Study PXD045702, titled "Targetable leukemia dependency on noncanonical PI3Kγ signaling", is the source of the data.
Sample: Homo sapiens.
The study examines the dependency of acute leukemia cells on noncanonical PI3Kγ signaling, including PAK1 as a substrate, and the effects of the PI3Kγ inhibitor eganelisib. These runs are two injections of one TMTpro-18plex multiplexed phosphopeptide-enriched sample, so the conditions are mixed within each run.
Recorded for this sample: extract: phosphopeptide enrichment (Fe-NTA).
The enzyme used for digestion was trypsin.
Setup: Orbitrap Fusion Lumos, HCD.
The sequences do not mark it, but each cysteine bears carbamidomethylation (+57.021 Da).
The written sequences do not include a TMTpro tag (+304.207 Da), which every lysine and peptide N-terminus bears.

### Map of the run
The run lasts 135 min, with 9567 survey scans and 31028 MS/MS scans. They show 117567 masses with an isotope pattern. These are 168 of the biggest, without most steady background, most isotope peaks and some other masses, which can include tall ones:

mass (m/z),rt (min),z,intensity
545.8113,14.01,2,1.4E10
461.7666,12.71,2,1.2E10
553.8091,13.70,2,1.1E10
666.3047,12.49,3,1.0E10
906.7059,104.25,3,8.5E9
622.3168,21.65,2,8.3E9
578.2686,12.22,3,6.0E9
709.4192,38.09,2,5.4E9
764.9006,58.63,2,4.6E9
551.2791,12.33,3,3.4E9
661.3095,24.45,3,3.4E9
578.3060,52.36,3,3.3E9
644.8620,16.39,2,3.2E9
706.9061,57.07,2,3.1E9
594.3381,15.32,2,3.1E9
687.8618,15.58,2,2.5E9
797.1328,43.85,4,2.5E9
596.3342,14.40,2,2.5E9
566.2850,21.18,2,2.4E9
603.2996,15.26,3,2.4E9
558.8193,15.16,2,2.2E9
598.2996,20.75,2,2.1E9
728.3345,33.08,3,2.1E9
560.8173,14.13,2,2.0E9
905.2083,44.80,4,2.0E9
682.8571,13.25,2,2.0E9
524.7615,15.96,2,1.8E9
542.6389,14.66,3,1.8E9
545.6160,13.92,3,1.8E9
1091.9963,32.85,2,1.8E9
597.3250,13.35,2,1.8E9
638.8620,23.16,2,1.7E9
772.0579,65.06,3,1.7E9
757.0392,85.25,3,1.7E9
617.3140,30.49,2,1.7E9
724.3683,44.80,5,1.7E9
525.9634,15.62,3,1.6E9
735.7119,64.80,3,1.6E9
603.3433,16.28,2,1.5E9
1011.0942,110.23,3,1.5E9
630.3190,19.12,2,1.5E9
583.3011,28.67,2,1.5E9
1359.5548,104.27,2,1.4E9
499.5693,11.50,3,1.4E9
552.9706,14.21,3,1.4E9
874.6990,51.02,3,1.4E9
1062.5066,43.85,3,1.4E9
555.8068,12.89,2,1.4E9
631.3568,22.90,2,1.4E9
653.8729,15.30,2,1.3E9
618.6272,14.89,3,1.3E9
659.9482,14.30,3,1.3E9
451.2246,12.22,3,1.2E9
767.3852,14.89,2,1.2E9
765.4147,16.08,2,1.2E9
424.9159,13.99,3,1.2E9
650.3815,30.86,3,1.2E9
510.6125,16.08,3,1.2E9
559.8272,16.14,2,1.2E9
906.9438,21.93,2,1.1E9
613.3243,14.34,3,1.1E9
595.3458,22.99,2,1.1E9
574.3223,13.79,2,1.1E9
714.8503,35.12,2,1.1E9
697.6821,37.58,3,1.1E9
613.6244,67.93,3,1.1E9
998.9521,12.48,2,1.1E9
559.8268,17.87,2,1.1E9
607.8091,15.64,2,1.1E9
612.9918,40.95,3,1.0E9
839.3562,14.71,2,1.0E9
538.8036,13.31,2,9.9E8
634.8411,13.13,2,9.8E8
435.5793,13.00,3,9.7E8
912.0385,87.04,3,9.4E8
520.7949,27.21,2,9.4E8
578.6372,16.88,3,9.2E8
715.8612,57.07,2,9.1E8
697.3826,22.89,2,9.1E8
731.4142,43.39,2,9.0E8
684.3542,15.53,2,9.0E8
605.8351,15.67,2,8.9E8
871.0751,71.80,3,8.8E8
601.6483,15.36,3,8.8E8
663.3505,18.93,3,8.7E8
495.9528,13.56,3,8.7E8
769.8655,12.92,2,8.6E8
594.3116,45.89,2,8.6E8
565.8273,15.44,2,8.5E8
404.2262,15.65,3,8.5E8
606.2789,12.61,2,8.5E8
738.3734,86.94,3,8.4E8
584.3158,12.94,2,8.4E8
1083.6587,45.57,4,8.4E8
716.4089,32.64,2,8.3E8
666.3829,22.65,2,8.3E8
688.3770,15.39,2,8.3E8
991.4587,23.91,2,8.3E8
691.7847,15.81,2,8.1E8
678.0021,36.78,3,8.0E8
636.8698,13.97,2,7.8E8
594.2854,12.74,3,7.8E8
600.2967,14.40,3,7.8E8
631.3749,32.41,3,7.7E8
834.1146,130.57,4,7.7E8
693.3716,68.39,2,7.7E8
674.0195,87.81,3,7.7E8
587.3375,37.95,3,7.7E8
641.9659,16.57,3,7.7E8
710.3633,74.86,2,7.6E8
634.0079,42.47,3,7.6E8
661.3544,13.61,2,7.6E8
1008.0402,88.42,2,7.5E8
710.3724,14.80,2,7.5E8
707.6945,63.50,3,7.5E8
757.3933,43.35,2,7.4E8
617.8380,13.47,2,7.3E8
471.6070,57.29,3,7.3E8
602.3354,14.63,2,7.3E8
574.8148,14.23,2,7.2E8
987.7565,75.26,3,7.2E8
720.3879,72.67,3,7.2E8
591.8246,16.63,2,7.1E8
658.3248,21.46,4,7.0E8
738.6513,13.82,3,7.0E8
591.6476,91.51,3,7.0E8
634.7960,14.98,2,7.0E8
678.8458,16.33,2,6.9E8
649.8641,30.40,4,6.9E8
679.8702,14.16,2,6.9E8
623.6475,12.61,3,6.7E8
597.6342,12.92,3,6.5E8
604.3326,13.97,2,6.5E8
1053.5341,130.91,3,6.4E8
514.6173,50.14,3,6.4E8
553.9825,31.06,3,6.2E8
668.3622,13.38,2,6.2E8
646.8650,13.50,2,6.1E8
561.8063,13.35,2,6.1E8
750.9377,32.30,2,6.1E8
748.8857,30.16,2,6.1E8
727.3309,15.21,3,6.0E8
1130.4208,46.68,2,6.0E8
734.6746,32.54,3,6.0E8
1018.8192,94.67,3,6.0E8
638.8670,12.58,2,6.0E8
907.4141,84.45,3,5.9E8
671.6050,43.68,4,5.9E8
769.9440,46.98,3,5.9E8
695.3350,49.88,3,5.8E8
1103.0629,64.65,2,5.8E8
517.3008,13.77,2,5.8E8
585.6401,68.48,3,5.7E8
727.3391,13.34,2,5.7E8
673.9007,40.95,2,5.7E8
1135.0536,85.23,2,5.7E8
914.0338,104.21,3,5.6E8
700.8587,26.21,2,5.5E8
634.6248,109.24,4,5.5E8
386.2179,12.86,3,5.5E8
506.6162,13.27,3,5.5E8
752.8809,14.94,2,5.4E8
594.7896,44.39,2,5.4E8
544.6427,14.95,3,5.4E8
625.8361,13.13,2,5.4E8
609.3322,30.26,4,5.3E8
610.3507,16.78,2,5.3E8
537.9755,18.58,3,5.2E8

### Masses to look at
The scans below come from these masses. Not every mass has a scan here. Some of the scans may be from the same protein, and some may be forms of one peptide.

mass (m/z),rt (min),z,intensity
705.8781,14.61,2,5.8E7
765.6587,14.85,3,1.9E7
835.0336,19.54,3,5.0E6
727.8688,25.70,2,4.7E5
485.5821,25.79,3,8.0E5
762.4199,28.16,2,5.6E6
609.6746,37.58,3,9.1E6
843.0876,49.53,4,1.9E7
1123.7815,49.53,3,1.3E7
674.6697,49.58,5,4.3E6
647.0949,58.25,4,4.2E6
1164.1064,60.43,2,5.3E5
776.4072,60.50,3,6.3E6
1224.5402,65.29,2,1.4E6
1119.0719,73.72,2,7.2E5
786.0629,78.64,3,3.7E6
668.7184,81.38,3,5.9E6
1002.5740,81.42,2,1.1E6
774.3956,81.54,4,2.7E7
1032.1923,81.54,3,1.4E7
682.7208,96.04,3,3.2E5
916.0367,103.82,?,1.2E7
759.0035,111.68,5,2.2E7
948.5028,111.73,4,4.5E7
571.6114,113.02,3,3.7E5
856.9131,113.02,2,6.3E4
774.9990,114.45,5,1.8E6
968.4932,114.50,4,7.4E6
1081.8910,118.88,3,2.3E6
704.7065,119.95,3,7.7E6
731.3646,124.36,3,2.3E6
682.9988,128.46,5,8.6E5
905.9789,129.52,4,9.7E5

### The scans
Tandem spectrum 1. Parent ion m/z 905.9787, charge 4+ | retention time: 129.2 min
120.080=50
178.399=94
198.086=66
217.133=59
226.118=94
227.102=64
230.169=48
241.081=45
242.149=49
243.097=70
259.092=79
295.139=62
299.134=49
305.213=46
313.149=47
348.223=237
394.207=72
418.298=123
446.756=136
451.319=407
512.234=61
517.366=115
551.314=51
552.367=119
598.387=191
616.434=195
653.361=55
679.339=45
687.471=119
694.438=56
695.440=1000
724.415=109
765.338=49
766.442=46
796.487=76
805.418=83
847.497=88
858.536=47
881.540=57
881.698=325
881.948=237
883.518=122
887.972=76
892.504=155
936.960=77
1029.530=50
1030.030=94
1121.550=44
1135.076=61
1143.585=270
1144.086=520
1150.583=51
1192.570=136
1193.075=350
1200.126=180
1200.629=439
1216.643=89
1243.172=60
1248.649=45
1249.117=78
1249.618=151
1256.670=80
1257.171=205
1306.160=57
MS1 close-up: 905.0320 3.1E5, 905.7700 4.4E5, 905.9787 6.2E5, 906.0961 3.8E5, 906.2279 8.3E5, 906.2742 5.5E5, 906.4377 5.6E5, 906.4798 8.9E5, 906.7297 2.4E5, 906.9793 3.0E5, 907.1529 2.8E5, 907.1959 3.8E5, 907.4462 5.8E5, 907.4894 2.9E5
Leading candidate: IVVAGNNEDVS(+79.97)FSRPADLDLIQSTPFK
P(correct): 60%
Alternative assignments: IVVAGNNEDVSFS(+79.97)RPADLDLIQSTPFK (confidence 40%)
The site of the modification is ambiguous.
Source protein: Mitochondrial fission factor (MFF, Q9GZY8)
Fragment ions, taking the likeliest candidate: 451.319 (y1); 598.387 (y2); 695.440 (y3); 348.223 (y3++); 796.487 (y4); 883.518 (y5); 418.298 (b1); 517.366 (b2); 616.434 (b3); 687.471 (b4); 858.536 (b6); 1216.643 (b9); 936.960 (b14++); 1192.570 (b19++); 1249.117 (b20++); 887.972 (b14-H3PO4++); 1029.530 (b17-H3PO4++); 1143.585 (b19-H3PO4++); 1200.126 (b20-H3PO4++); 1256.670 (b21-H3PO4++); 242.149 (internal IQ); 512.234 (internal PADLD); 120.080 (imm(F)); 305.213 (intact tag); 1030.030 (b17-H3PO4++ 13C); 1144.086 (b19-H3PO4++ 13C); 1193.075 (b19++ 13C); 1200.629 (b20-H3PO4++ 13C); 1249.618 (b20++ 13C); 1257.171 (b21-H3PO4++ 13C)

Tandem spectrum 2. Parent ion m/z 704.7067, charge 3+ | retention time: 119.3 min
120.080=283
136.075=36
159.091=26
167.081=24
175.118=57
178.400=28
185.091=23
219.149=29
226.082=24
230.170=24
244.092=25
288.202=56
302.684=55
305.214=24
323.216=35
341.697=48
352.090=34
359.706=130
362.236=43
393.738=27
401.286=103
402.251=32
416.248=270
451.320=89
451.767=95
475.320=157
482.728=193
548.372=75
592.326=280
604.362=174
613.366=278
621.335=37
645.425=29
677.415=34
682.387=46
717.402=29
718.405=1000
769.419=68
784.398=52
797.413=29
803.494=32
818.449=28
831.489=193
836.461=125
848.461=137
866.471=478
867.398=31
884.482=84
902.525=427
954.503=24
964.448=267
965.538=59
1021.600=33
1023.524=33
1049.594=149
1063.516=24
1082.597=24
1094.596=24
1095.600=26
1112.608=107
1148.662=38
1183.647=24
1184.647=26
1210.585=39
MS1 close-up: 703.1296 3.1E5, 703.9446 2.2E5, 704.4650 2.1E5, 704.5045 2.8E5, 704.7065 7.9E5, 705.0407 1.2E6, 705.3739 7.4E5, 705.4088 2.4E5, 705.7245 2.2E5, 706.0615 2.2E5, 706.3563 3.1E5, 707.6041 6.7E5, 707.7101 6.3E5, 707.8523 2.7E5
Leading candidate: GIENLAFVPSS(+79.97)PDILR
P(correct): 98%
Source protein: Solute carrier organic anion transporter family member 4C1 (SLCO4C1, Q6ZQN7)
Fragment ions: 175.118 (y1); 288.202 (y2); 401.286 (y3); 613.366 (y5); 867.398 (y7); 964.448 (y8); 482.728 (y8++); 1063.516 (y9); 1210.585 (y10); 362.236 (b1); 475.320 (b2); 604.362 (b3); 718.405 (b4); 831.489 (b5); 902.525 (b6); 1049.594 (b7); 1148.662 (b8); 682.387 (y6-H3PO4); 341.697 (y6-H3PO4++); 769.419 (y7-H3PO4); 866.471 (y8-H3PO4); 965.538 (y9-H3PO4); 1112.608 (y10-H3PO4); 1183.647 (y11-H3PO4); 592.326 (y11-H3PO4++); 803.494 (a5); 1021.600 (a7); 167.081 (internal PS-H2O); 185.091 (internal PS); 226.082 (internal EN-H2O); 244.092 (internal EN); 352.090 (internal PSS(+79.97)); 120.080 (imm(F)); 305.214 (intact tag); 1184.647 (y11-H3PO4 13C)

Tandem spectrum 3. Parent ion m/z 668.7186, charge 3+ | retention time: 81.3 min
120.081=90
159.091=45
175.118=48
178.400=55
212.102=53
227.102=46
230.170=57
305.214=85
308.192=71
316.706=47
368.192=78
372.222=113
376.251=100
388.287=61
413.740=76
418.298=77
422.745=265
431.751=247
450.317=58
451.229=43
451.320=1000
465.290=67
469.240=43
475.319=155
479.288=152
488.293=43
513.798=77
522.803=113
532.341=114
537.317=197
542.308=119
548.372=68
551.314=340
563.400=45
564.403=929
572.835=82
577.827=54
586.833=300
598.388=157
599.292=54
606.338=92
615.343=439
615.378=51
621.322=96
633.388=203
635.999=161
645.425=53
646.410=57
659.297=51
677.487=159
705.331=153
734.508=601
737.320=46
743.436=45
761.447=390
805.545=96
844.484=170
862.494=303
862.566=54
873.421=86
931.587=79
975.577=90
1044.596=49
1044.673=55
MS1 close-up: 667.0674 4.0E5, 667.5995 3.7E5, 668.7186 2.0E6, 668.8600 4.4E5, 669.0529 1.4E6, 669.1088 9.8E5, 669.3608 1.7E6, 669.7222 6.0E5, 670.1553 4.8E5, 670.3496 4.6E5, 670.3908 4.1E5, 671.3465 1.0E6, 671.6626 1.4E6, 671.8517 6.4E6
Leading candidate: AVGTQTLS(+79.97)GAGLLK
P(correct): 99%
Source protein: Sorting nexin-1 (SNX1, Q13596)
Fragment ions: 451.320 (y1); 564.403 (y2); 677.487 (y3); 734.508 (y4); 805.545 (y5); 862.566 (y6); 376.251 (b1); 475.319 (b2); 532.341 (b3); 633.388 (b4); 761.447 (b5); 862.494 (b6); 975.577 (b7); 931.587 (y7-H3PO4); 1044.673 (y8-H3PO4); 615.378 (b4-H2O); 743.436 (b5-H2O); 844.484 (b6-H2O); 1044.596 (b8-H3PO4); 305.214 (intact tag)

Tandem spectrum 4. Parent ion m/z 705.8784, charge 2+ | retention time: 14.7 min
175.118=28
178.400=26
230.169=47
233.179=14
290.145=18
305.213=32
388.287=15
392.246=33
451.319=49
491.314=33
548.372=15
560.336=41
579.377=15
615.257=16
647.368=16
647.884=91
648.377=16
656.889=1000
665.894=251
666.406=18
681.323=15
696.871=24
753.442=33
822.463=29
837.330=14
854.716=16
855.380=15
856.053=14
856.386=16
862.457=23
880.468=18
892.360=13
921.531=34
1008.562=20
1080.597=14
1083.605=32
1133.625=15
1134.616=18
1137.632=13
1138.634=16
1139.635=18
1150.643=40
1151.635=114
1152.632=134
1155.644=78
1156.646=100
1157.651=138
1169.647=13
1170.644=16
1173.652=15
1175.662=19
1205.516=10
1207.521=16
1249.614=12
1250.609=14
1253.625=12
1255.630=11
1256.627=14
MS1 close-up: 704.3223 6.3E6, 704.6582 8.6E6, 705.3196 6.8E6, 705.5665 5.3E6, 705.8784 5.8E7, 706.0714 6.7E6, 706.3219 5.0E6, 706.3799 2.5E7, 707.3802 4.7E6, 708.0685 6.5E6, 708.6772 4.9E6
Leading candidate: SVS(+79.97)SSQK
P(correct): 98%
Source protein: MAP/microtubule affinity-regulating kinase 3 (MARK3, P27448)
Fragment ions: 451.319 (y1); 579.377 (y2); 666.406 (y3); 753.442 (y4); 392.246 (b1); 491.314 (b2); 822.463 (y5-H3PO4); 921.531 (y6-H3PO4); 560.336 (b3-H3PO4); 647.368 (b4-H3PO4); 862.457 (b6-H3PO4); 656.889 (precursor-H3PO4++); 696.871 (precursor-H2O++); 305.213 (intact tag)

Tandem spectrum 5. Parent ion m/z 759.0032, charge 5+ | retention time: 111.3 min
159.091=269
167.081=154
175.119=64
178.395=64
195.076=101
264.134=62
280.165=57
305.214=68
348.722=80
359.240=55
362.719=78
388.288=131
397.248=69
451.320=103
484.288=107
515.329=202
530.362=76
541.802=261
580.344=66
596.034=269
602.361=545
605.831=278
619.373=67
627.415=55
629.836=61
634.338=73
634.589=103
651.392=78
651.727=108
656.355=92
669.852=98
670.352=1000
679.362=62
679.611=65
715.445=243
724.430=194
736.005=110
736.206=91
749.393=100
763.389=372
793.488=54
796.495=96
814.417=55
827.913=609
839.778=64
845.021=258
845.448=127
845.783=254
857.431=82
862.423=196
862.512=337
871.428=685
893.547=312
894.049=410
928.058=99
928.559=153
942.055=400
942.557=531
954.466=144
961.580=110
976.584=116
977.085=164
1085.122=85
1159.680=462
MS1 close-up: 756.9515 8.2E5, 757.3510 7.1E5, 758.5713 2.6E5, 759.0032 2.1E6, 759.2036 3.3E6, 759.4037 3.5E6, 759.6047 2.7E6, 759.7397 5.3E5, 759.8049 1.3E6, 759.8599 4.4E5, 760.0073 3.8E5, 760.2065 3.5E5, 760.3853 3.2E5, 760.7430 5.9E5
Leading candidate: DKDDQEWESPS(+79.97)PPKPTVFISGVIAR
P(correct): 95%
Source protein: Death-associated protein 1 (DAP, P51397)
Fragment ions: 175.119 (y1); 359.240 (y3); 515.329 (y5); 602.361 (y6); 715.445 (y7); 862.512 (y8); 961.580 (y9); 1159.680 (y11); 580.344 (y11++); 796.495 (y12++); 845.021 (y13++); 893.547 (y14++); 596.034 (y14+++); 484.288 (b3++); 541.802 (b4++); 605.831 (b5++); 670.352 (b6++); 763.389 (b7++); 827.913 (b8++); 871.428 (b9++); 928.058 (y15-H3PO4++); 976.584 (y16-H3PO4++); 862.423 (b9-H2O++); 954.466 (b11-H3PO4++); 530.362 (internal PK); 627.415 (internal PPK); 159.091 (imm(W)); 305.214 (intact tag); 894.049 (y14++ 13C); 928.559 (y15-H3PO4++ 13C); 977.085 (y16-H3PO4++ 13C)

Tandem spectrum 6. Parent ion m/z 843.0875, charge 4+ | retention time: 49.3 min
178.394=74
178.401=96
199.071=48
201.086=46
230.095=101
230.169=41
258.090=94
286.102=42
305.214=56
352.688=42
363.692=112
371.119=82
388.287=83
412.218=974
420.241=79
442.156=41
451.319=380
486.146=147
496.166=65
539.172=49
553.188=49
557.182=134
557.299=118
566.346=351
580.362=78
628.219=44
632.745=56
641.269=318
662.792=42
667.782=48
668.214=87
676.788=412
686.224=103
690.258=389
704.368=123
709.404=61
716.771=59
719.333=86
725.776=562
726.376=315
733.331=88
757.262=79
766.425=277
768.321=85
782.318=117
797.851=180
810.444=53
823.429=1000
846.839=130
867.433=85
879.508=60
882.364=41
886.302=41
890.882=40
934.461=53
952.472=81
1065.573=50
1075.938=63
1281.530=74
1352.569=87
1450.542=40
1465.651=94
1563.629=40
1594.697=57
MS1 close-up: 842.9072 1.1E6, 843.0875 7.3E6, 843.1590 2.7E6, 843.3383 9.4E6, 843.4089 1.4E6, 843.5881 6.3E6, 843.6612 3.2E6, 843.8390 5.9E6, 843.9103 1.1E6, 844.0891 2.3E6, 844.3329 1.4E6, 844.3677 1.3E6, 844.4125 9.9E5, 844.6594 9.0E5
Leading candidate: DHFYS(+79.97)DDDAIEADS(+79.97)EGDAEPCDK
P(correct): 99%
Source protein: RRP15-like protein (RRP15, Q9Y3B9)
Fragment ions: 451.319 (y1); 566.346 (y2); 726.376 (y3); 363.692 (y3++); 823.429 (y4); 412.218 (y4++); 952.472 (y5); 420.241 (b1); 557.299 (b2); 704.368 (b3); 352.688 (b3++); 867.433 (b4); 632.745 (b7++); 690.258 (b8++); 1450.542 (b9); 725.776 (b9++); 1563.629 (b10); 782.318 (b10++); 846.839 (b11++); 882.364 (b12++); 934.461 (y5-H2O); 1281.530 (b8-H3PO4); 641.269 (b8-H3PO4++); 1352.569 (b9-H3PO4); 676.788 (b9-H3PO4++); 716.771 (b9-H2O++); 1465.651 (b10-H3PO4); 733.331 (b10-H3PO4++); 1594.697 (b11-H3PO4); 797.851 (b11-H3PO4++); 890.882 (b13-H3PO4++); 201.086 (internal EA); 230.095 (internal PC-CO); 258.090 (internal PC); 305.214 (intact tag)

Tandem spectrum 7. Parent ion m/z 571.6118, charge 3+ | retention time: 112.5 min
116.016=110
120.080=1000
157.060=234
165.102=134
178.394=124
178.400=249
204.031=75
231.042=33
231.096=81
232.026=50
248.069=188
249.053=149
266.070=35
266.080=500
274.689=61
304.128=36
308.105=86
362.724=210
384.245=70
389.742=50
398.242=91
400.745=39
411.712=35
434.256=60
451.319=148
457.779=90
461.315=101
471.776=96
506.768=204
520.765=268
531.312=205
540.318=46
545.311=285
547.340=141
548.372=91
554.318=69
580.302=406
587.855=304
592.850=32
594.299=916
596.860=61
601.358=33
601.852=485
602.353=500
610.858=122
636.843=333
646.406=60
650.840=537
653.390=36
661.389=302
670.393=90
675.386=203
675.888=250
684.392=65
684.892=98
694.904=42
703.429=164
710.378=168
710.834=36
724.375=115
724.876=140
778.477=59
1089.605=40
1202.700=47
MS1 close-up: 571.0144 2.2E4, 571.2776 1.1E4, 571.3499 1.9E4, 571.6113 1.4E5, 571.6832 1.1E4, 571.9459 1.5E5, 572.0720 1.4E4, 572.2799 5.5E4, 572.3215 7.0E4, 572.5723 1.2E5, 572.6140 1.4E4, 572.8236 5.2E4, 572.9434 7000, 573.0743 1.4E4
Leading candidate: RPPS(+79.97)AFFLFCS
P(correct): 99%
Source protein: High mobility group protein B1 (HMGB1, P09429) (or a close relative)
Fragment ions: 266.080 (y2); 461.315 (b1); 411.712 (b4++); 520.765 (b6++); 594.299 (b7++); 650.840 (b8++); 724.375 (b9++); 248.069 (y2-H2O); 362.724 (b4-H3PO4++); 398.242 (b5-H3PO4++); 471.776 (b6-H3PO4++); 1089.605 (b7-H3PO4); 545.311 (b7-H3PO4++); 1202.700 (b8-H3PO4); 601.852 (b8-H3PO4++); 675.386 (b9-H3PO4++); 308.105 (internal FC); 120.080 (imm(F)); 602.353 (b8-H3PO4++ 13C); 675.888 (b9-H3PO4++ 13C); 724.876 (b9++ 13C)

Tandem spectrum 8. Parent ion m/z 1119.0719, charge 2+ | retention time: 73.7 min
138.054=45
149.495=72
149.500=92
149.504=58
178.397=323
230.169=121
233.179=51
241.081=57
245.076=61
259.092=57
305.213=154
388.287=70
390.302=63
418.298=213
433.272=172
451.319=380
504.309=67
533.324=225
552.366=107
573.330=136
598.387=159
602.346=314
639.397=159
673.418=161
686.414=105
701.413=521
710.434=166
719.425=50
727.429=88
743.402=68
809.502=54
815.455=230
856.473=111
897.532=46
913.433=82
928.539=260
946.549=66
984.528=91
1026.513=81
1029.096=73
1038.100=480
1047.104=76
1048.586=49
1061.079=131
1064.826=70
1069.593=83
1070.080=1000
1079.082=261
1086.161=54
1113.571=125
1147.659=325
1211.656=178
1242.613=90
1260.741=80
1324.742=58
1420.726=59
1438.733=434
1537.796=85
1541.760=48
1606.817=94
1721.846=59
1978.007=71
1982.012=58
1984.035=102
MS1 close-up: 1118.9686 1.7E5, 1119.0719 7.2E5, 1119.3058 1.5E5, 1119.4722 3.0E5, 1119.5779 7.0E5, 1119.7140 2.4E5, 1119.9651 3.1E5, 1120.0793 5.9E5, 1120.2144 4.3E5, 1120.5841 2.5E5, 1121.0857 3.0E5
Leading candidate: LDS(+79.97)VPVEEQEEFK
P(correct): 90%
Source protein: Kinetochore protein Nuf2 (NUF2, Q9BZD4)
Fragment ions: 451.319 (y1); 598.387 (y2); 727.429 (y3); 856.473 (y4); 984.528 (y5); 1113.571 (y6); 1242.613 (y7); 1438.733 (y9); 1537.796 (y10); 418.298 (b1); 533.324 (b2); 1420.726 (y9-H2O); 1606.817 (y11-H3PO4); 1721.846 (y12-H3PO4); 602.346 (b3-H3PO4); 701.413 (b4-H3PO4); 897.532 (b6-H3PO4); 1541.760 (b11-H3PO4); 390.302 (a1); 1070.080 (precursor-H3PO4++); 241.081 (internal EE-H2O); 259.092 (internal EE); 305.213 (intact tag)

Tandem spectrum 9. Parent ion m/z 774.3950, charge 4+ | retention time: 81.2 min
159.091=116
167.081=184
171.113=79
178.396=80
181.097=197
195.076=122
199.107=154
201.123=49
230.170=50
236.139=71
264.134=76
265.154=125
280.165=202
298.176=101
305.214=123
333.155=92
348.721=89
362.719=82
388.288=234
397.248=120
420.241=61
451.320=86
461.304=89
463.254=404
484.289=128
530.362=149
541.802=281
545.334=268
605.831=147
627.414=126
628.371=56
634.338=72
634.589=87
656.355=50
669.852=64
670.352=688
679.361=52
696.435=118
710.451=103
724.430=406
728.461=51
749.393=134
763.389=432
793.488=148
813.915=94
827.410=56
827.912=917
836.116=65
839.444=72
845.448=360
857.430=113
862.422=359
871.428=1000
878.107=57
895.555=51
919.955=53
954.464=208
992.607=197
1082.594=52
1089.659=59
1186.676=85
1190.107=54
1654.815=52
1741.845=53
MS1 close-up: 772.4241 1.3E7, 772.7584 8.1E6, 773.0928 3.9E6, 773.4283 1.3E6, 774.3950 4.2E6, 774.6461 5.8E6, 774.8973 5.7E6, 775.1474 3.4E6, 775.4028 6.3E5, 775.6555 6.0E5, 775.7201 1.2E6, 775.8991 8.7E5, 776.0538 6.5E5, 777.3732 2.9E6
Compared with scan 5, this peptide measures about 696.43 Da lighter. Shared peaks include that scan's b3++, b4++, b5++, b6++, b7++, b8++ and b9++. Moved by the same mass, divided by the ion's charge: that scan's y9 to 265.154 (y2 here), y11 to 463.254 (y4 here), y14++ to 545.334 (y7++ here).
Leading candidate: DKDDQEWESPS(+79.97)PPKPTVF
P(correct): 99%
Source protein: Death-associated protein 1 (DAP, P51397)
Fragment ions: 265.154 (y2); 463.254 (y4); 895.555 (y5); 992.607 (y6); 1089.659 (y7); 545.334 (y7++); 420.241 (b1); 484.289 (b3++); 1082.594 (b4); 541.802 (b4++); 605.831 (b5++); 670.352 (b6++); 763.389 (b7++); 1654.815 (b8); 827.912 (b8++); 1741.845 (b9); 871.428 (b9++); 919.955 (b10++); 878.107 (b14+++); 628.371 (y9-H3PO4++); 862.422 (b9-H2O++); 954.464 (b11-H3PO4++); 171.113 (internal PT-CO); 181.097 (internal PT-H2O); 199.107 (internal PT); 201.123 (internal TV); 280.165 (internal PTV-H2O); 298.176 (internal PTV); 530.362 (internal PK); 627.414 (internal PPK); 728.461 (internal PKPT); 159.091 (imm(W)); 305.214 (intact tag)

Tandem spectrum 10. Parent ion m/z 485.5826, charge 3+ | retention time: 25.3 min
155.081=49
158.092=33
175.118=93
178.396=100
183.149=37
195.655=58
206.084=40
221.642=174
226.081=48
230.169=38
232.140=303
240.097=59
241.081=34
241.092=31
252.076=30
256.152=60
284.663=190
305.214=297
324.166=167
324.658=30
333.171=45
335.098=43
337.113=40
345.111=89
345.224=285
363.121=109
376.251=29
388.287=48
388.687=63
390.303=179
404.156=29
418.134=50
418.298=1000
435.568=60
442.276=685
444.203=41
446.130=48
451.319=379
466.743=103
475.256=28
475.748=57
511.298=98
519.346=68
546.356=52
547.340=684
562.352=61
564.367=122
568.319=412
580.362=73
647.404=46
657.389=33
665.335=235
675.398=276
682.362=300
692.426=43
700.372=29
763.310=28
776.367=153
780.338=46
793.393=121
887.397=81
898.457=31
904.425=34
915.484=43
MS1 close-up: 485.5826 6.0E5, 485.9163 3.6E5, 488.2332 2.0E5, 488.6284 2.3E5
Leading candidate: LEQNGS(+79.97)PLGR
P(correct): 99%
Source protein: DNA-binding protein SATB1 (SATB1, Q01826)
Fragment ions: 175.118 (y1); 232.140 (y2); 345.224 (y3); 442.276 (y4); 221.642 (y4++); 780.338 (y7); 418.298 (b1); 547.340 (b2); 675.398 (b3); 158.092 (y1-NH3); 511.298 (y5-H3PO4); 256.152 (y5-H3PO4++); 568.319 (y6-H3PO4); 284.663 (y6-H3PO4++); 682.362 (y7-H3PO4); 763.310 (y7-NH3); 657.389 (b3-H2O); 915.484 (b6-H3PO4); 390.303 (a1); 519.346 (a2); 647.404 (a3); 305.214 (intact tag)

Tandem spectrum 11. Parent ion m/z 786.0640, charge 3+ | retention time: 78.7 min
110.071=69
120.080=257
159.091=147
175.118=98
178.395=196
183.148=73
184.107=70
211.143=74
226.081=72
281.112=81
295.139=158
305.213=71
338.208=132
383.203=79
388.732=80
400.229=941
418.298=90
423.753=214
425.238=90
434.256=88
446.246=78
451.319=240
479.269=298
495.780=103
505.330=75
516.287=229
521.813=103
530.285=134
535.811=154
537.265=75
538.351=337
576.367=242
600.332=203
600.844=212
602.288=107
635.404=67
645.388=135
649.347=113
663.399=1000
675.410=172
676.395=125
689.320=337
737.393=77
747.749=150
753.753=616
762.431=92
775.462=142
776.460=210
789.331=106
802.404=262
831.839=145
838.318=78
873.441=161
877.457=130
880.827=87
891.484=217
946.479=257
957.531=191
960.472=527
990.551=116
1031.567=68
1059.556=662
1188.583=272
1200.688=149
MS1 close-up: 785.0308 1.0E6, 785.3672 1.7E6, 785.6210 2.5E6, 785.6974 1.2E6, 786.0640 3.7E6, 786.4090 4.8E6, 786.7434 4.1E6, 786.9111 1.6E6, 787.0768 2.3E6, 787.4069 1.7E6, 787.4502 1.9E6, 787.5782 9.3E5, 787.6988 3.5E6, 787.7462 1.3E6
Leading candidate: LSASPS(+79.97)QIEVSALSSDPQR
P(correct): 95%
Source protein: Solute carrier organic anion transporter family member 4C1 (SLCO4C1, Q6ZQN7)
Fragment ions: 175.118 (y1); 400.229 (y3); 602.288 (y5); 689.320 (y6); 802.404 (y7); 873.441 (y8); 960.472 (y9); 1188.583 (y11); 418.298 (b1); 505.330 (b2); 576.367 (b3); 663.399 (b4); 383.203 (y3-NH3); 645.388 (b4-H2O); 957.531 (b7-H3PO4); 635.404 (a4); 305.213 (intact tag)

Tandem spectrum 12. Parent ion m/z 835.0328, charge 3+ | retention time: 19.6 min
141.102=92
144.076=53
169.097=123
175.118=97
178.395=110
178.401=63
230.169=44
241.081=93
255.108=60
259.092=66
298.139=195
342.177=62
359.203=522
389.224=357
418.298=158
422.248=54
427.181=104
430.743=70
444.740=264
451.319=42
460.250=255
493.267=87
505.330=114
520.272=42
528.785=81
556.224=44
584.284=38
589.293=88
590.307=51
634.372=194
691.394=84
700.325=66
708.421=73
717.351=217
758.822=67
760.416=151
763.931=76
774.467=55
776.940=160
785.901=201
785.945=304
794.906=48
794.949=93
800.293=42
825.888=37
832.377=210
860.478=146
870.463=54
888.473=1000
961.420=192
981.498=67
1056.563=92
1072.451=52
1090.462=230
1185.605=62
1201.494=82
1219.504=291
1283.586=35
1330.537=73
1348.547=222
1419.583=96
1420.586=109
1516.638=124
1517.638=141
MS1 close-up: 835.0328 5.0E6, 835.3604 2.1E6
Leading candidate: none found

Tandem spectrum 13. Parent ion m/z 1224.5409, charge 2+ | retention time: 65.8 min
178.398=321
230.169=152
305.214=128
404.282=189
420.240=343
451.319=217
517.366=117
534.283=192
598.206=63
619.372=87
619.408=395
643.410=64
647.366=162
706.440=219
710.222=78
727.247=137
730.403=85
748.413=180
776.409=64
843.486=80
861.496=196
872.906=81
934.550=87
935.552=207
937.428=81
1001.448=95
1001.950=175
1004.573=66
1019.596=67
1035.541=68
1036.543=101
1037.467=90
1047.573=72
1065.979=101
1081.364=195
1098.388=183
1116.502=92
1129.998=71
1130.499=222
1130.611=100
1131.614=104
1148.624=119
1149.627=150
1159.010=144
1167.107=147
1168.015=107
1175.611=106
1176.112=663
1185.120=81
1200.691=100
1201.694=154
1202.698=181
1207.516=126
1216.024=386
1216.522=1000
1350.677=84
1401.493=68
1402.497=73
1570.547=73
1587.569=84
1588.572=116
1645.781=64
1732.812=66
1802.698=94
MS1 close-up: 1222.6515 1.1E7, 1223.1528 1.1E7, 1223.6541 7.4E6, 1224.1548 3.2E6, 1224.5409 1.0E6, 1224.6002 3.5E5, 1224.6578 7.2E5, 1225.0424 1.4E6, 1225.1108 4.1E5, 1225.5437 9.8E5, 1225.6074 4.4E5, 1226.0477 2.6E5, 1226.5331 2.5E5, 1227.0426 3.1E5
Leading candidate: DNLTLWTSDQQDEEAGEGN with a sodium ion in place of a proton (+21.982 Da) (unlocalised)
P(correct): 90%
Source protein: 14-3-3 protein eta (YWHAH, Q04917)
Fragment ions: 598.206 (y6); 727.247 (y7); 1098.388 (y10); 1401.493 (y13); 1587.569 (y14); 420.240 (b1); 534.283 (b2); 647.366 (b3); 748.413 (b4); 861.496 (b5); 1047.573 (b6); 1148.624 (b7); 1350.677 (b9); 710.222 (y7-NH3); 1081.364 (y10-NH3); 1570.547 (y14-NH3); 730.403 (b4-H2O); 843.486 (b5-H2O); 1130.611 (b7-H2O); 619.372 (a3); 1216.024 (precursor-NH3++); 305.214 (intact tag); 1131.614 (b7-H2O 13C); 1149.627 (b7 13C); 1216.522 (precursor-NH3++ 13C); 1402.497 (y13 13C); 1588.572 (y14 13C)

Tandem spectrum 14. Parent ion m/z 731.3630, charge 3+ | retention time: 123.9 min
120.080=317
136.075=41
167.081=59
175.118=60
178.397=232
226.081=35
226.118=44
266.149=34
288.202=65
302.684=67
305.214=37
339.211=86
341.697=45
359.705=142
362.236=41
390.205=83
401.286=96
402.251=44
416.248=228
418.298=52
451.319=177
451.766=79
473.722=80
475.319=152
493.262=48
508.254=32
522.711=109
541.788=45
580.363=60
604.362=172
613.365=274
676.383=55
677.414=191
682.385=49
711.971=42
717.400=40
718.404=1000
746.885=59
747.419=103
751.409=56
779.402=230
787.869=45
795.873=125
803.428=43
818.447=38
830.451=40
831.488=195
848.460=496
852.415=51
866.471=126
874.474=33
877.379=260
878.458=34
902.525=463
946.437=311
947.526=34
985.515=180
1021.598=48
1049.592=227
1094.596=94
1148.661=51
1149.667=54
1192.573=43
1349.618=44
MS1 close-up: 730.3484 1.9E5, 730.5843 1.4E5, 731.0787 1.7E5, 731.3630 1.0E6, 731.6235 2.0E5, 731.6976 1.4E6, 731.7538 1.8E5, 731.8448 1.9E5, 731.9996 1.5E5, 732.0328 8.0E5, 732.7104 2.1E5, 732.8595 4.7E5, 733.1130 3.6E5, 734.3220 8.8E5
Against scan 2, the neutral mass is about 79.97 Da heavier. The peaks in common include that scan's b5, b6, b7, b8, y1, y2, y3 and y5. Moved by the same mass, divided by the ion's charge: scan 2's y8++ to 522.711.
Leading candidate: GIENLAFVPS(+79.97)S(+79.97)PDILR
P(correct): 99%
Source protein: Solute carrier organic anion transporter family member 4C1 (SLCO4C1, Q6ZQN7)
Fragment ions: 175.118 (y1); 288.202 (y2); 401.286 (y3); 613.365 (y5); 522.711 (y8++); 362.236 (b1); 475.319 (b2); 604.362 (b3); 718.404 (b4); 831.488 (b5); 902.525 (b6); 1049.592 (b7); 1148.661 (b8); 682.385 (y6-H3PO4); 341.697 (y6-H3PO4++); 946.437 (y8-H3PO4); 473.722 (y8-H3PO4++); 1192.573 (y10-H3PO4); 1021.598 (a7); 120.080 (imm(F)); 305.214 (intact tag); 1149.667 (b8 13C)

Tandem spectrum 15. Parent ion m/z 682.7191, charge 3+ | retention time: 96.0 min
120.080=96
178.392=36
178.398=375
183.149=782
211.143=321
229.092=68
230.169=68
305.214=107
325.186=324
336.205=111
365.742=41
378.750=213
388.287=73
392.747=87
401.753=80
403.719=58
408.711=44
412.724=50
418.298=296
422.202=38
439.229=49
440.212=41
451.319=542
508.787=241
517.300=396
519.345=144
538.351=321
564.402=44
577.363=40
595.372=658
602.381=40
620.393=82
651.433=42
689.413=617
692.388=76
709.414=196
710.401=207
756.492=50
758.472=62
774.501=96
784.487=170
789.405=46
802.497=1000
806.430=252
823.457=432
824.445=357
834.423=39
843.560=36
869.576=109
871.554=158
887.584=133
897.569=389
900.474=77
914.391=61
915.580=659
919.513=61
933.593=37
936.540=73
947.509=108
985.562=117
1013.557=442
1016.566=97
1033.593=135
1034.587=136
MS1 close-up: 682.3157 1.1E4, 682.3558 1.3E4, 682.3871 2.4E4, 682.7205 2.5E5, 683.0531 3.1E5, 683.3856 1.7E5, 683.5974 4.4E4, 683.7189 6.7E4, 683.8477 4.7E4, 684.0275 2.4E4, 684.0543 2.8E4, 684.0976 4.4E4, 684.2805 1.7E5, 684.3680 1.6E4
Leading candidate: ITTS(+79.97)LLPINNGSK
P(correct): 98%
Source protein: Sorting nexin-1 (SNX1, Q13596)
Fragment ions: 451.319 (y1); 538.351 (y2); 595.372 (y3); 709.414 (y4); 823.457 (y5); 936.540 (y6); 1033.593 (y7); 517.300 (y7++); 418.298 (b1); 519.345 (b2); 620.393 (b3); 900.474 (b5); 1013.557 (b6); 577.363 (y3-H2O); 692.388 (y4-NH3); 806.430 (y5-NH3); 403.719 (y5-NH3++); 919.513 (y6-NH3); 1016.566 (y7-NH3); 508.787 (y7-NH3++); 602.381 (b3-H2O); 689.413 (b4-H3PO4); 802.497 (b5-H3PO4); 915.580 (b6-H3PO4); 985.562 (a6); 183.149 (internal LP-CO); 211.143 (internal LP); 229.092 (internal NN); 325.186 (internal PIN); 439.229 (internal PINN); 305.214 (intact tag)

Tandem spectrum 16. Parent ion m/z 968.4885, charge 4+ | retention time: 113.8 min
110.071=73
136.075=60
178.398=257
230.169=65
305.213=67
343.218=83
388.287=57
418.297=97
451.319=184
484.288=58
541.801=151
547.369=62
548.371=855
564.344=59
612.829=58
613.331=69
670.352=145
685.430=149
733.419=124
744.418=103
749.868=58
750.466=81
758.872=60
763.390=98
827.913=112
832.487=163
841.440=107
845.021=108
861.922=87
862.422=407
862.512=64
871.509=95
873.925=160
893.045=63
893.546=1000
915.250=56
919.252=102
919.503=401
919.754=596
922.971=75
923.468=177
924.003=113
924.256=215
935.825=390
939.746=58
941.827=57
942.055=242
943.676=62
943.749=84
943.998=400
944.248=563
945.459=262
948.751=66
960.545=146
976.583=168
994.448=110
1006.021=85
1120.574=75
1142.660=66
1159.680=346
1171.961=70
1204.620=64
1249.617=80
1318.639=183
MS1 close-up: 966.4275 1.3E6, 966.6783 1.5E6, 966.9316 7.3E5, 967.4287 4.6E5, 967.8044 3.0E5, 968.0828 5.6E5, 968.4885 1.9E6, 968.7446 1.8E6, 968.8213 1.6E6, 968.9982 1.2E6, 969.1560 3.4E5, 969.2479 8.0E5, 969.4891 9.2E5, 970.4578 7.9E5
Compared with scan 5, the neutral mass is about 79.95 Da heavier. Shared peaks include that scan's b4++, b6++, b7++, b8++, y8, y11, y13++ and y14++.
Leading candidate: DKDDQEWES(+79.97)PS(+79.97)PPKPTVFISGVIAR
P(correct): 90%
Source protein: Death-associated protein 1 (DAP, P51397)
Fragment ions: 862.512 (y8); 1159.680 (y11); 845.021 (y13++); 893.546 (y14++); 484.288 (b3++); 541.801 (b4++); 670.352 (b6++); 763.390 (b7++); 827.913 (b8++); 1142.660 (y11-NH3); 976.583 (y16-H3PO4++); 862.422 (b9-H3PO4++); 994.448 (b11-H3PO4++); 943.998 (precursor-H3PO4++++); 305.213 (intact tag); 944.248 (precursor-H3PO4++++ 13C)

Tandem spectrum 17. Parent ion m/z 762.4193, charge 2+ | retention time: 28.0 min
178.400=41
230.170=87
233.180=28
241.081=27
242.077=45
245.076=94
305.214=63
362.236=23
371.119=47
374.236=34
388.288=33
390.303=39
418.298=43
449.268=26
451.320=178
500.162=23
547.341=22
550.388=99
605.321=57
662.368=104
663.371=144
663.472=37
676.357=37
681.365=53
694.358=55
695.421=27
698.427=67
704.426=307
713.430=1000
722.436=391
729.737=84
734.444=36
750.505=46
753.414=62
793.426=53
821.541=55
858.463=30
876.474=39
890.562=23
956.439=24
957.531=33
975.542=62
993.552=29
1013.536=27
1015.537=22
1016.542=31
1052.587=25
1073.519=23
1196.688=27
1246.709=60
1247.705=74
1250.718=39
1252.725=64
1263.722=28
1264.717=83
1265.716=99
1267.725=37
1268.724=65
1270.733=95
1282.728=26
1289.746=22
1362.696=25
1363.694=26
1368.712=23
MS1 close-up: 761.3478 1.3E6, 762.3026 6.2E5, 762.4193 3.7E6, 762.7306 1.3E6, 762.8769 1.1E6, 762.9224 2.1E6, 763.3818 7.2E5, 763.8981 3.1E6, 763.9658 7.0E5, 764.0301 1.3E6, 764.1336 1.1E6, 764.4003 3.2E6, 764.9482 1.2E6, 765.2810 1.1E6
Leading candidate: GSSS(+79.97)ASIVK
P(correct): 60%
Alternative assignments: GSS(+79.97)SASIVK (confidence 40%)
The site of the modification is ambiguous.
Source protein: Desmoglein-2 (DSG2, Q14126)
Fragment ions, taking the likeliest candidate: 451.320 (y1); 550.388 (y2); 663.472 (y3); 750.505 (y4); 821.541 (y5); 362.236 (b1); 449.268 (b2); 1073.519 (b8); 890.562 (y6-H3PO4); 605.321 (b4-H3PO4); 676.357 (b5-H3PO4); 876.474 (b7-H3PO4); 956.439 (b7-H2O); 975.542 (b8-H3PO4); 713.430 (precursor-H3PO4++); 753.414 (precursor-H2O++); 305.214 (intact tag)

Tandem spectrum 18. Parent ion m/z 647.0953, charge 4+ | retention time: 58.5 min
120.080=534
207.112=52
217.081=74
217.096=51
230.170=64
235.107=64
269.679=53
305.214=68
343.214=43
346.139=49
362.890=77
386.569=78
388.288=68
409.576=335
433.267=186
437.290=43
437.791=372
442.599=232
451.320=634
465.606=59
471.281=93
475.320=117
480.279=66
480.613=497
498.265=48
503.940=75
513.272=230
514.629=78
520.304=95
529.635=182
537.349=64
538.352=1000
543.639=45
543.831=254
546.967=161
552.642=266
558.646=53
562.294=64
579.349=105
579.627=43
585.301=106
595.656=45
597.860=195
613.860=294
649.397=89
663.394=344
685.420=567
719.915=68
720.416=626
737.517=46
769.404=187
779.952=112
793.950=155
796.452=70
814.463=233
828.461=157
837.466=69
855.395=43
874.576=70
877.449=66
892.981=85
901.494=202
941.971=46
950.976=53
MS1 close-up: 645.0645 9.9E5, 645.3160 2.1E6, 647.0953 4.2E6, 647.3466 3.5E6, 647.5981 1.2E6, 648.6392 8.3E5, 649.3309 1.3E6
Leading candidate: KHPDAS(+79.97)VNFSEFSK
P(correct): 99%
Source protein: High mobility group protein B1 (HMGB1, P09429)
Fragment ions: 451.320 (y1); 538.352 (y2); 269.679 (y2++); 685.420 (y3); 343.214 (y3++); 814.463 (y4); 901.494 (y5); 737.517 (b1); 874.576 (b2); 437.791 (b2++); 543.831 (b4++); 362.890 (b4+++); 579.349 (b5++); 386.569 (b5+++); 769.404 (b8++); 513.272 (b8+++); 562.294 (b9+++); 950.976 (b11++); 796.452 (y4-H2O); 613.860 (b6-H3PO4++); 663.394 (b7-H3PO4++); 720.416 (b8-H3PO4++); 793.950 (b9-H3PO4++); 837.466 (b10-H3PO4++); 877.449 (b10-H2O++); 941.971 (b11-H2O++); 207.112 (internal FS-CO); 217.081 (internal SE); 217.096 (internal FS-H2O); 235.107 (internal FS); 120.080 (imm(F)); 305.214 (intact tag)

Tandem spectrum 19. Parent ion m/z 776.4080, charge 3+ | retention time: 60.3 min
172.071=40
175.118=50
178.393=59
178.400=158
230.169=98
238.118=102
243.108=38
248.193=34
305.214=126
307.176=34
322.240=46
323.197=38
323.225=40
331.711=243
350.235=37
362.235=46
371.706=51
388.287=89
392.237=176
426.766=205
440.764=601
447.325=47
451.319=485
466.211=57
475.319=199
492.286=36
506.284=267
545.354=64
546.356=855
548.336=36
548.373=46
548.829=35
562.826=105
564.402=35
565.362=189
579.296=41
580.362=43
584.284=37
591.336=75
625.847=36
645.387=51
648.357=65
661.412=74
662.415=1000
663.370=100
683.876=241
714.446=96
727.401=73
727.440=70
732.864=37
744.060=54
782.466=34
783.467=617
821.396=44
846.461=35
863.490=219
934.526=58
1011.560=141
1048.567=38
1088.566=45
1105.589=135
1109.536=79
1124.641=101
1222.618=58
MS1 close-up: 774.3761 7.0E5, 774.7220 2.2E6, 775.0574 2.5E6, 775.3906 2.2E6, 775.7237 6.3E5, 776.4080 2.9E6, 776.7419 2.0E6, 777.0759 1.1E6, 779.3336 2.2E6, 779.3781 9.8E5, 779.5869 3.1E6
Leading candidate: GIAPAS(+79.97)PMLGNASNPNK
P(correct): 99%
Source protein: MAP/microtubule affinity-regulating kinase 3 (MARK3, P27448)
Fragment ions: 451.319 (y1); 565.362 (y2); 662.415 (y3); 331.711 (y3++); 863.490 (y5); 934.526 (y6); 1048.567 (y7); 1105.589 (y8); 362.235 (b1); 475.319 (b2); 546.356 (b3); 714.446 (b5); 1109.536 (b8); 1222.618 (b9); 548.336 (y2-NH3); 645.387 (y3-NH3); 323.197 (y3-NH3++); 846.461 (y5-NH3); 1088.566 (y8-NH3); 783.467 (b6-H3PO4); 1011.560 (b8-H3PO4); 1124.641 (b9-H3PO4); 447.325 (a2); 172.071 (internal GN); 243.108 (internal GNA); 584.284 (internal PMLGNA); 305.214 (intact tag)

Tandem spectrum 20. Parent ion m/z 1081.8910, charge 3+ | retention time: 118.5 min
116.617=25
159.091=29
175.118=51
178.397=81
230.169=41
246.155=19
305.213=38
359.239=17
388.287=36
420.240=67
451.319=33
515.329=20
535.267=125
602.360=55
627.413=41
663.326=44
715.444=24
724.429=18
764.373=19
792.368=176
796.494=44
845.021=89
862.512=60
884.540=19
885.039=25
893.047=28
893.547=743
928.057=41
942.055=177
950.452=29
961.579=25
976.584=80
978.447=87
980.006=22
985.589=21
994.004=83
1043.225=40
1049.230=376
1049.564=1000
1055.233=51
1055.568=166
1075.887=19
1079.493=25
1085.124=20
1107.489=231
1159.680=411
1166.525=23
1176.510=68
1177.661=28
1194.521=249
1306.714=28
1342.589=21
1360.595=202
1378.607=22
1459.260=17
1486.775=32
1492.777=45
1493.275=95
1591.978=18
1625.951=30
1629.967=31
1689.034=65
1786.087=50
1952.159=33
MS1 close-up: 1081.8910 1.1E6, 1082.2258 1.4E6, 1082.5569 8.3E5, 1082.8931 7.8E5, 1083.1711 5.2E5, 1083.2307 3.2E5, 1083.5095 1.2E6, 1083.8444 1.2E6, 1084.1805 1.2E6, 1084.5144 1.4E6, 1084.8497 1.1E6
Relative to scan 5, this peptide measures about 547.33 Da lighter. Shared peaks include scan 5's y6, y7, y8, y9, y11, y12++, y13++ and y14++.
Leading candidate: DDQEWESPS(+79.97)PPKPTVFISGVIAR
P(correct): 99%
Source protein: Death-associated protein 1 (DAP, P51397)
Fragment ions: 175.118 (y1); 246.155 (y2); 359.239 (y3); 515.329 (y5); 602.360 (y6); 715.444 (y7); 862.512 (y8); 961.579 (y9); 1159.680 (y11); 1591.978 (y12); 796.494 (y12++); 1689.034 (y13); 845.021 (y13++); 1786.087 (y14); 893.547 (y14++); 420.240 (b1); 535.267 (b2); 663.326 (b3); 792.368 (b4); 978.447 (b5); 1107.489 (b6); 1194.521 (b7); 884.540 (y14-H2O++); 885.039 (y14-NH3++); 928.057 (y15-H3PO4++); 1952.159 (y16-H3PO4); 976.584 (y16-H3PO4++); 1177.661 (y19-H3PO4++); 1176.510 (b7-H2O); 1360.595 (b9-H3PO4); 994.004 (b12-H3PO4++); 764.373 (a4); 950.452 (a5); 1079.493 (a6); 1166.525 (a7); 1049.230 (precursor-H3PO4+++); 1075.887 (precursor-H2O+++); 627.413 (internal PPK); 159.091 (imm(W)); 305.213 (intact tag); 1049.564 (precursor-H3PO4+++ 13C)

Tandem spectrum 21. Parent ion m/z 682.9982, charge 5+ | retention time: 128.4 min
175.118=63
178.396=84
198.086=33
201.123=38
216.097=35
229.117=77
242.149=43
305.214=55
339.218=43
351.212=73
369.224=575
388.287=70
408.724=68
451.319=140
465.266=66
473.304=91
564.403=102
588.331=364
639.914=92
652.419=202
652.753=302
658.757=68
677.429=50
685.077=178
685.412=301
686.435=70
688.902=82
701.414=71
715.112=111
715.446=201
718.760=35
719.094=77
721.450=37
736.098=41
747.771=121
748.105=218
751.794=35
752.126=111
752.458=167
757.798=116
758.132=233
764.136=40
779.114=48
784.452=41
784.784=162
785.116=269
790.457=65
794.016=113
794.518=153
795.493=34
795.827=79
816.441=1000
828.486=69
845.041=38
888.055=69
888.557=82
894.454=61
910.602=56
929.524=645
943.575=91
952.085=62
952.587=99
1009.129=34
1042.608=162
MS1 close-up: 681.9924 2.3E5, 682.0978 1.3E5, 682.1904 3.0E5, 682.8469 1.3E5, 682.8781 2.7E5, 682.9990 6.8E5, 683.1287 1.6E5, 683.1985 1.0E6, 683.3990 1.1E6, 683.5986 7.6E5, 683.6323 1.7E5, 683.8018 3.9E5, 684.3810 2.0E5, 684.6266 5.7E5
Leading candidate: PADLDLIQSTPFKPLALKT(+79.97)PPR
P(correct): 98%
Source protein: Mitochondrial fission factor (MFF, Q9GZY8)
Fragment ions: 175.118 (y1); 369.224 (y3); 688.902 (y9++); 685.077 (y12+++); 718.760 (y13+++); 747.771 (y14+++); 790.457 (y15+++); 473.304 (b2); 588.331 (b3); 701.414 (b4); 816.441 (b5); 929.524 (b6); 1042.608 (b7); 351.212 (y3-H2O); 639.914 (y9-H3PO4++); 198.086 (internal QS-H2O); 201.123 (internal DL-CO); 216.097 (internal QS); 229.117 (internal DL); 242.149 (internal IQ); 677.429 (internal PFK); 305.214 (intact tag); 685.412 (y12+++ 13C); 719.094 (y13+++ 13C); 748.105 (y14+++ 13C)

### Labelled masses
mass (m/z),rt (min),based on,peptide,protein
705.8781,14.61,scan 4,SVS(+79.97)SSQK,MARK3
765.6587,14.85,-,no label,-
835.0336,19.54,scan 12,no label,-
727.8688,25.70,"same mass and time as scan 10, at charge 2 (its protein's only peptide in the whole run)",LEQNGS(+79.97)PLGR,SATB1 (rests on one peptide)
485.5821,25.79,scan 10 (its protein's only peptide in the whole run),LEQNGS(+79.97)PLGR,SATB1 (rests on one peptide)
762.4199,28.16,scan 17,GSSS(+79.97)ASIVK (site uncertain),DSG2
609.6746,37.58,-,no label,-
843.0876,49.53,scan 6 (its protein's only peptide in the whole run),DHFYS(+79.97)DDDAIEADS(+79.97)EGDAEPCDK,RRP15 (rests on one peptide)
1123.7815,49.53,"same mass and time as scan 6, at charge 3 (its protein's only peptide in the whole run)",DHFYS(+79.97)DDDAIEADS(+79.97)EGDAEPCDK,RRP15 (rests on one peptide)
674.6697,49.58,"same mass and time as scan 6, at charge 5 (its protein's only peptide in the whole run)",DHFYS(+79.97)DDDAIEADS(+79.97)EGDAEPCDK,RRP15 (rests on one peptide)
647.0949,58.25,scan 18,KHPDAS(+79.97)VNFSEFSK,HMGB1
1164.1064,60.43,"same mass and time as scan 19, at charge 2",GIAPAS(+79.97)PMLGNASNPNK,MARK3
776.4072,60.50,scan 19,GIAPAS(+79.97)PMLGNASNPNK,MARK3
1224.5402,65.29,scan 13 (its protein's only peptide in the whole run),DNLTLWTSDQQDEEAGEGN with a sodium ion in place of a proton (+21.982 Da) (unlocalised),YWHAH (rests on one peptide)
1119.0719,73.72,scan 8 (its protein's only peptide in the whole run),LDS(+79.97)VPVEEQEEFK,NUF2 (rests on one peptide)
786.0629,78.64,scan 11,LSASPS(+79.97)QIEVSALSSDPQR,SLCO4C1
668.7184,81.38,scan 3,AVGTQTLS(+79.97)GAGLLK,SNX1
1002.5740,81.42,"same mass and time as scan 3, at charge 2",AVGTQTLS(+79.97)GAGLLK,SNX1
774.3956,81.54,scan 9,DKDDQEWESPS(+79.97)PPKPTVF,DAP
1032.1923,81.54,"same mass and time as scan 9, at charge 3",DKDDQEWESPS(+79.97)PPKPTVF,DAP
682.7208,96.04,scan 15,ITTS(+79.97)LLPINNGSK,SNX1
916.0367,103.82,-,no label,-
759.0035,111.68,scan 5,DKDDQEWESPS(+79.97)PPKPTVFISGVIAR,DAP
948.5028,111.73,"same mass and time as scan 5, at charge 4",DKDDQEWESPS(+79.97)PPKPTVFISGVIAR,DAP
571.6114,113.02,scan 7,RPPS(+79.97)AFFLFCS,HMGB1 (or a close relative)
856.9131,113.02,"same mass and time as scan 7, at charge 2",RPPS(+79.97)AFFLFCS,HMGB1 (or a close relative)
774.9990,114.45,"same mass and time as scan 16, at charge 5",DKDDQEWES(+79.97)PS(+79.97)PPKPTVFISGVIAR,DAP
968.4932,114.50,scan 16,DKDDQEWES(+79.97)PS(+79.97)PPKPTVFISGVIAR,DAP
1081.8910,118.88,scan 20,DDQEWESPS(+79.97)PPKPTVFISGVIAR,DAP
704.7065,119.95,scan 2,GIENLAFVPSS(+79.97)PDILR,SLCO4C1
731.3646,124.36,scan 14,GIENLAFVPS(+79.97)S(+79.97)PDILR,SLCO4C1
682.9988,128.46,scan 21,PADLDLIQSTPFKPLALKT(+79.97)PPR,MFF
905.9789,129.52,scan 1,IVVAGNNEDVS(+79.97)FSRPADLDLIQSTPFK (site uncertain),MFF

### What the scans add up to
- Scans 1 and 21: 2 peptides of Mitochondrial fission factor (MFF, Q9GZY8). These scans cover residues 83-118 of its 342 residues.
- Scans 2, 11 and 14: 2 peptides of Solute carrier organic anion transporter family member 4C1 (SLCO4C1, Q6ZQN7). These scans cover residues 6-21 and 23-41 of its 724 residues.
- Scans 3 and 15: 2 peptides of Sorting nexin-1 (SNX1, Q13596). These scans cover residues 61-73 and 273-286 of its 522 residues.
- Scans 4 and 19: 2 peptides of MAP/microtubule affinity-regulating kinase 3 (MARK3, P27448). These scans cover residues 408-414 and 464-480 of its 753 residues.
- Scans 5, 9, 16 and 20: 3 peptides of Death-associated protein 1 (DAP, P51397). These scans cover residues 41-65 of its 102 residues.
- Scans 7 and 18: 2 peptides of High mobility group protein B1 (HMGB1, P09429). These scans cover residues 30-43 and 97-107 of its 215 residues. 1 of the peptides could also come from a close relative.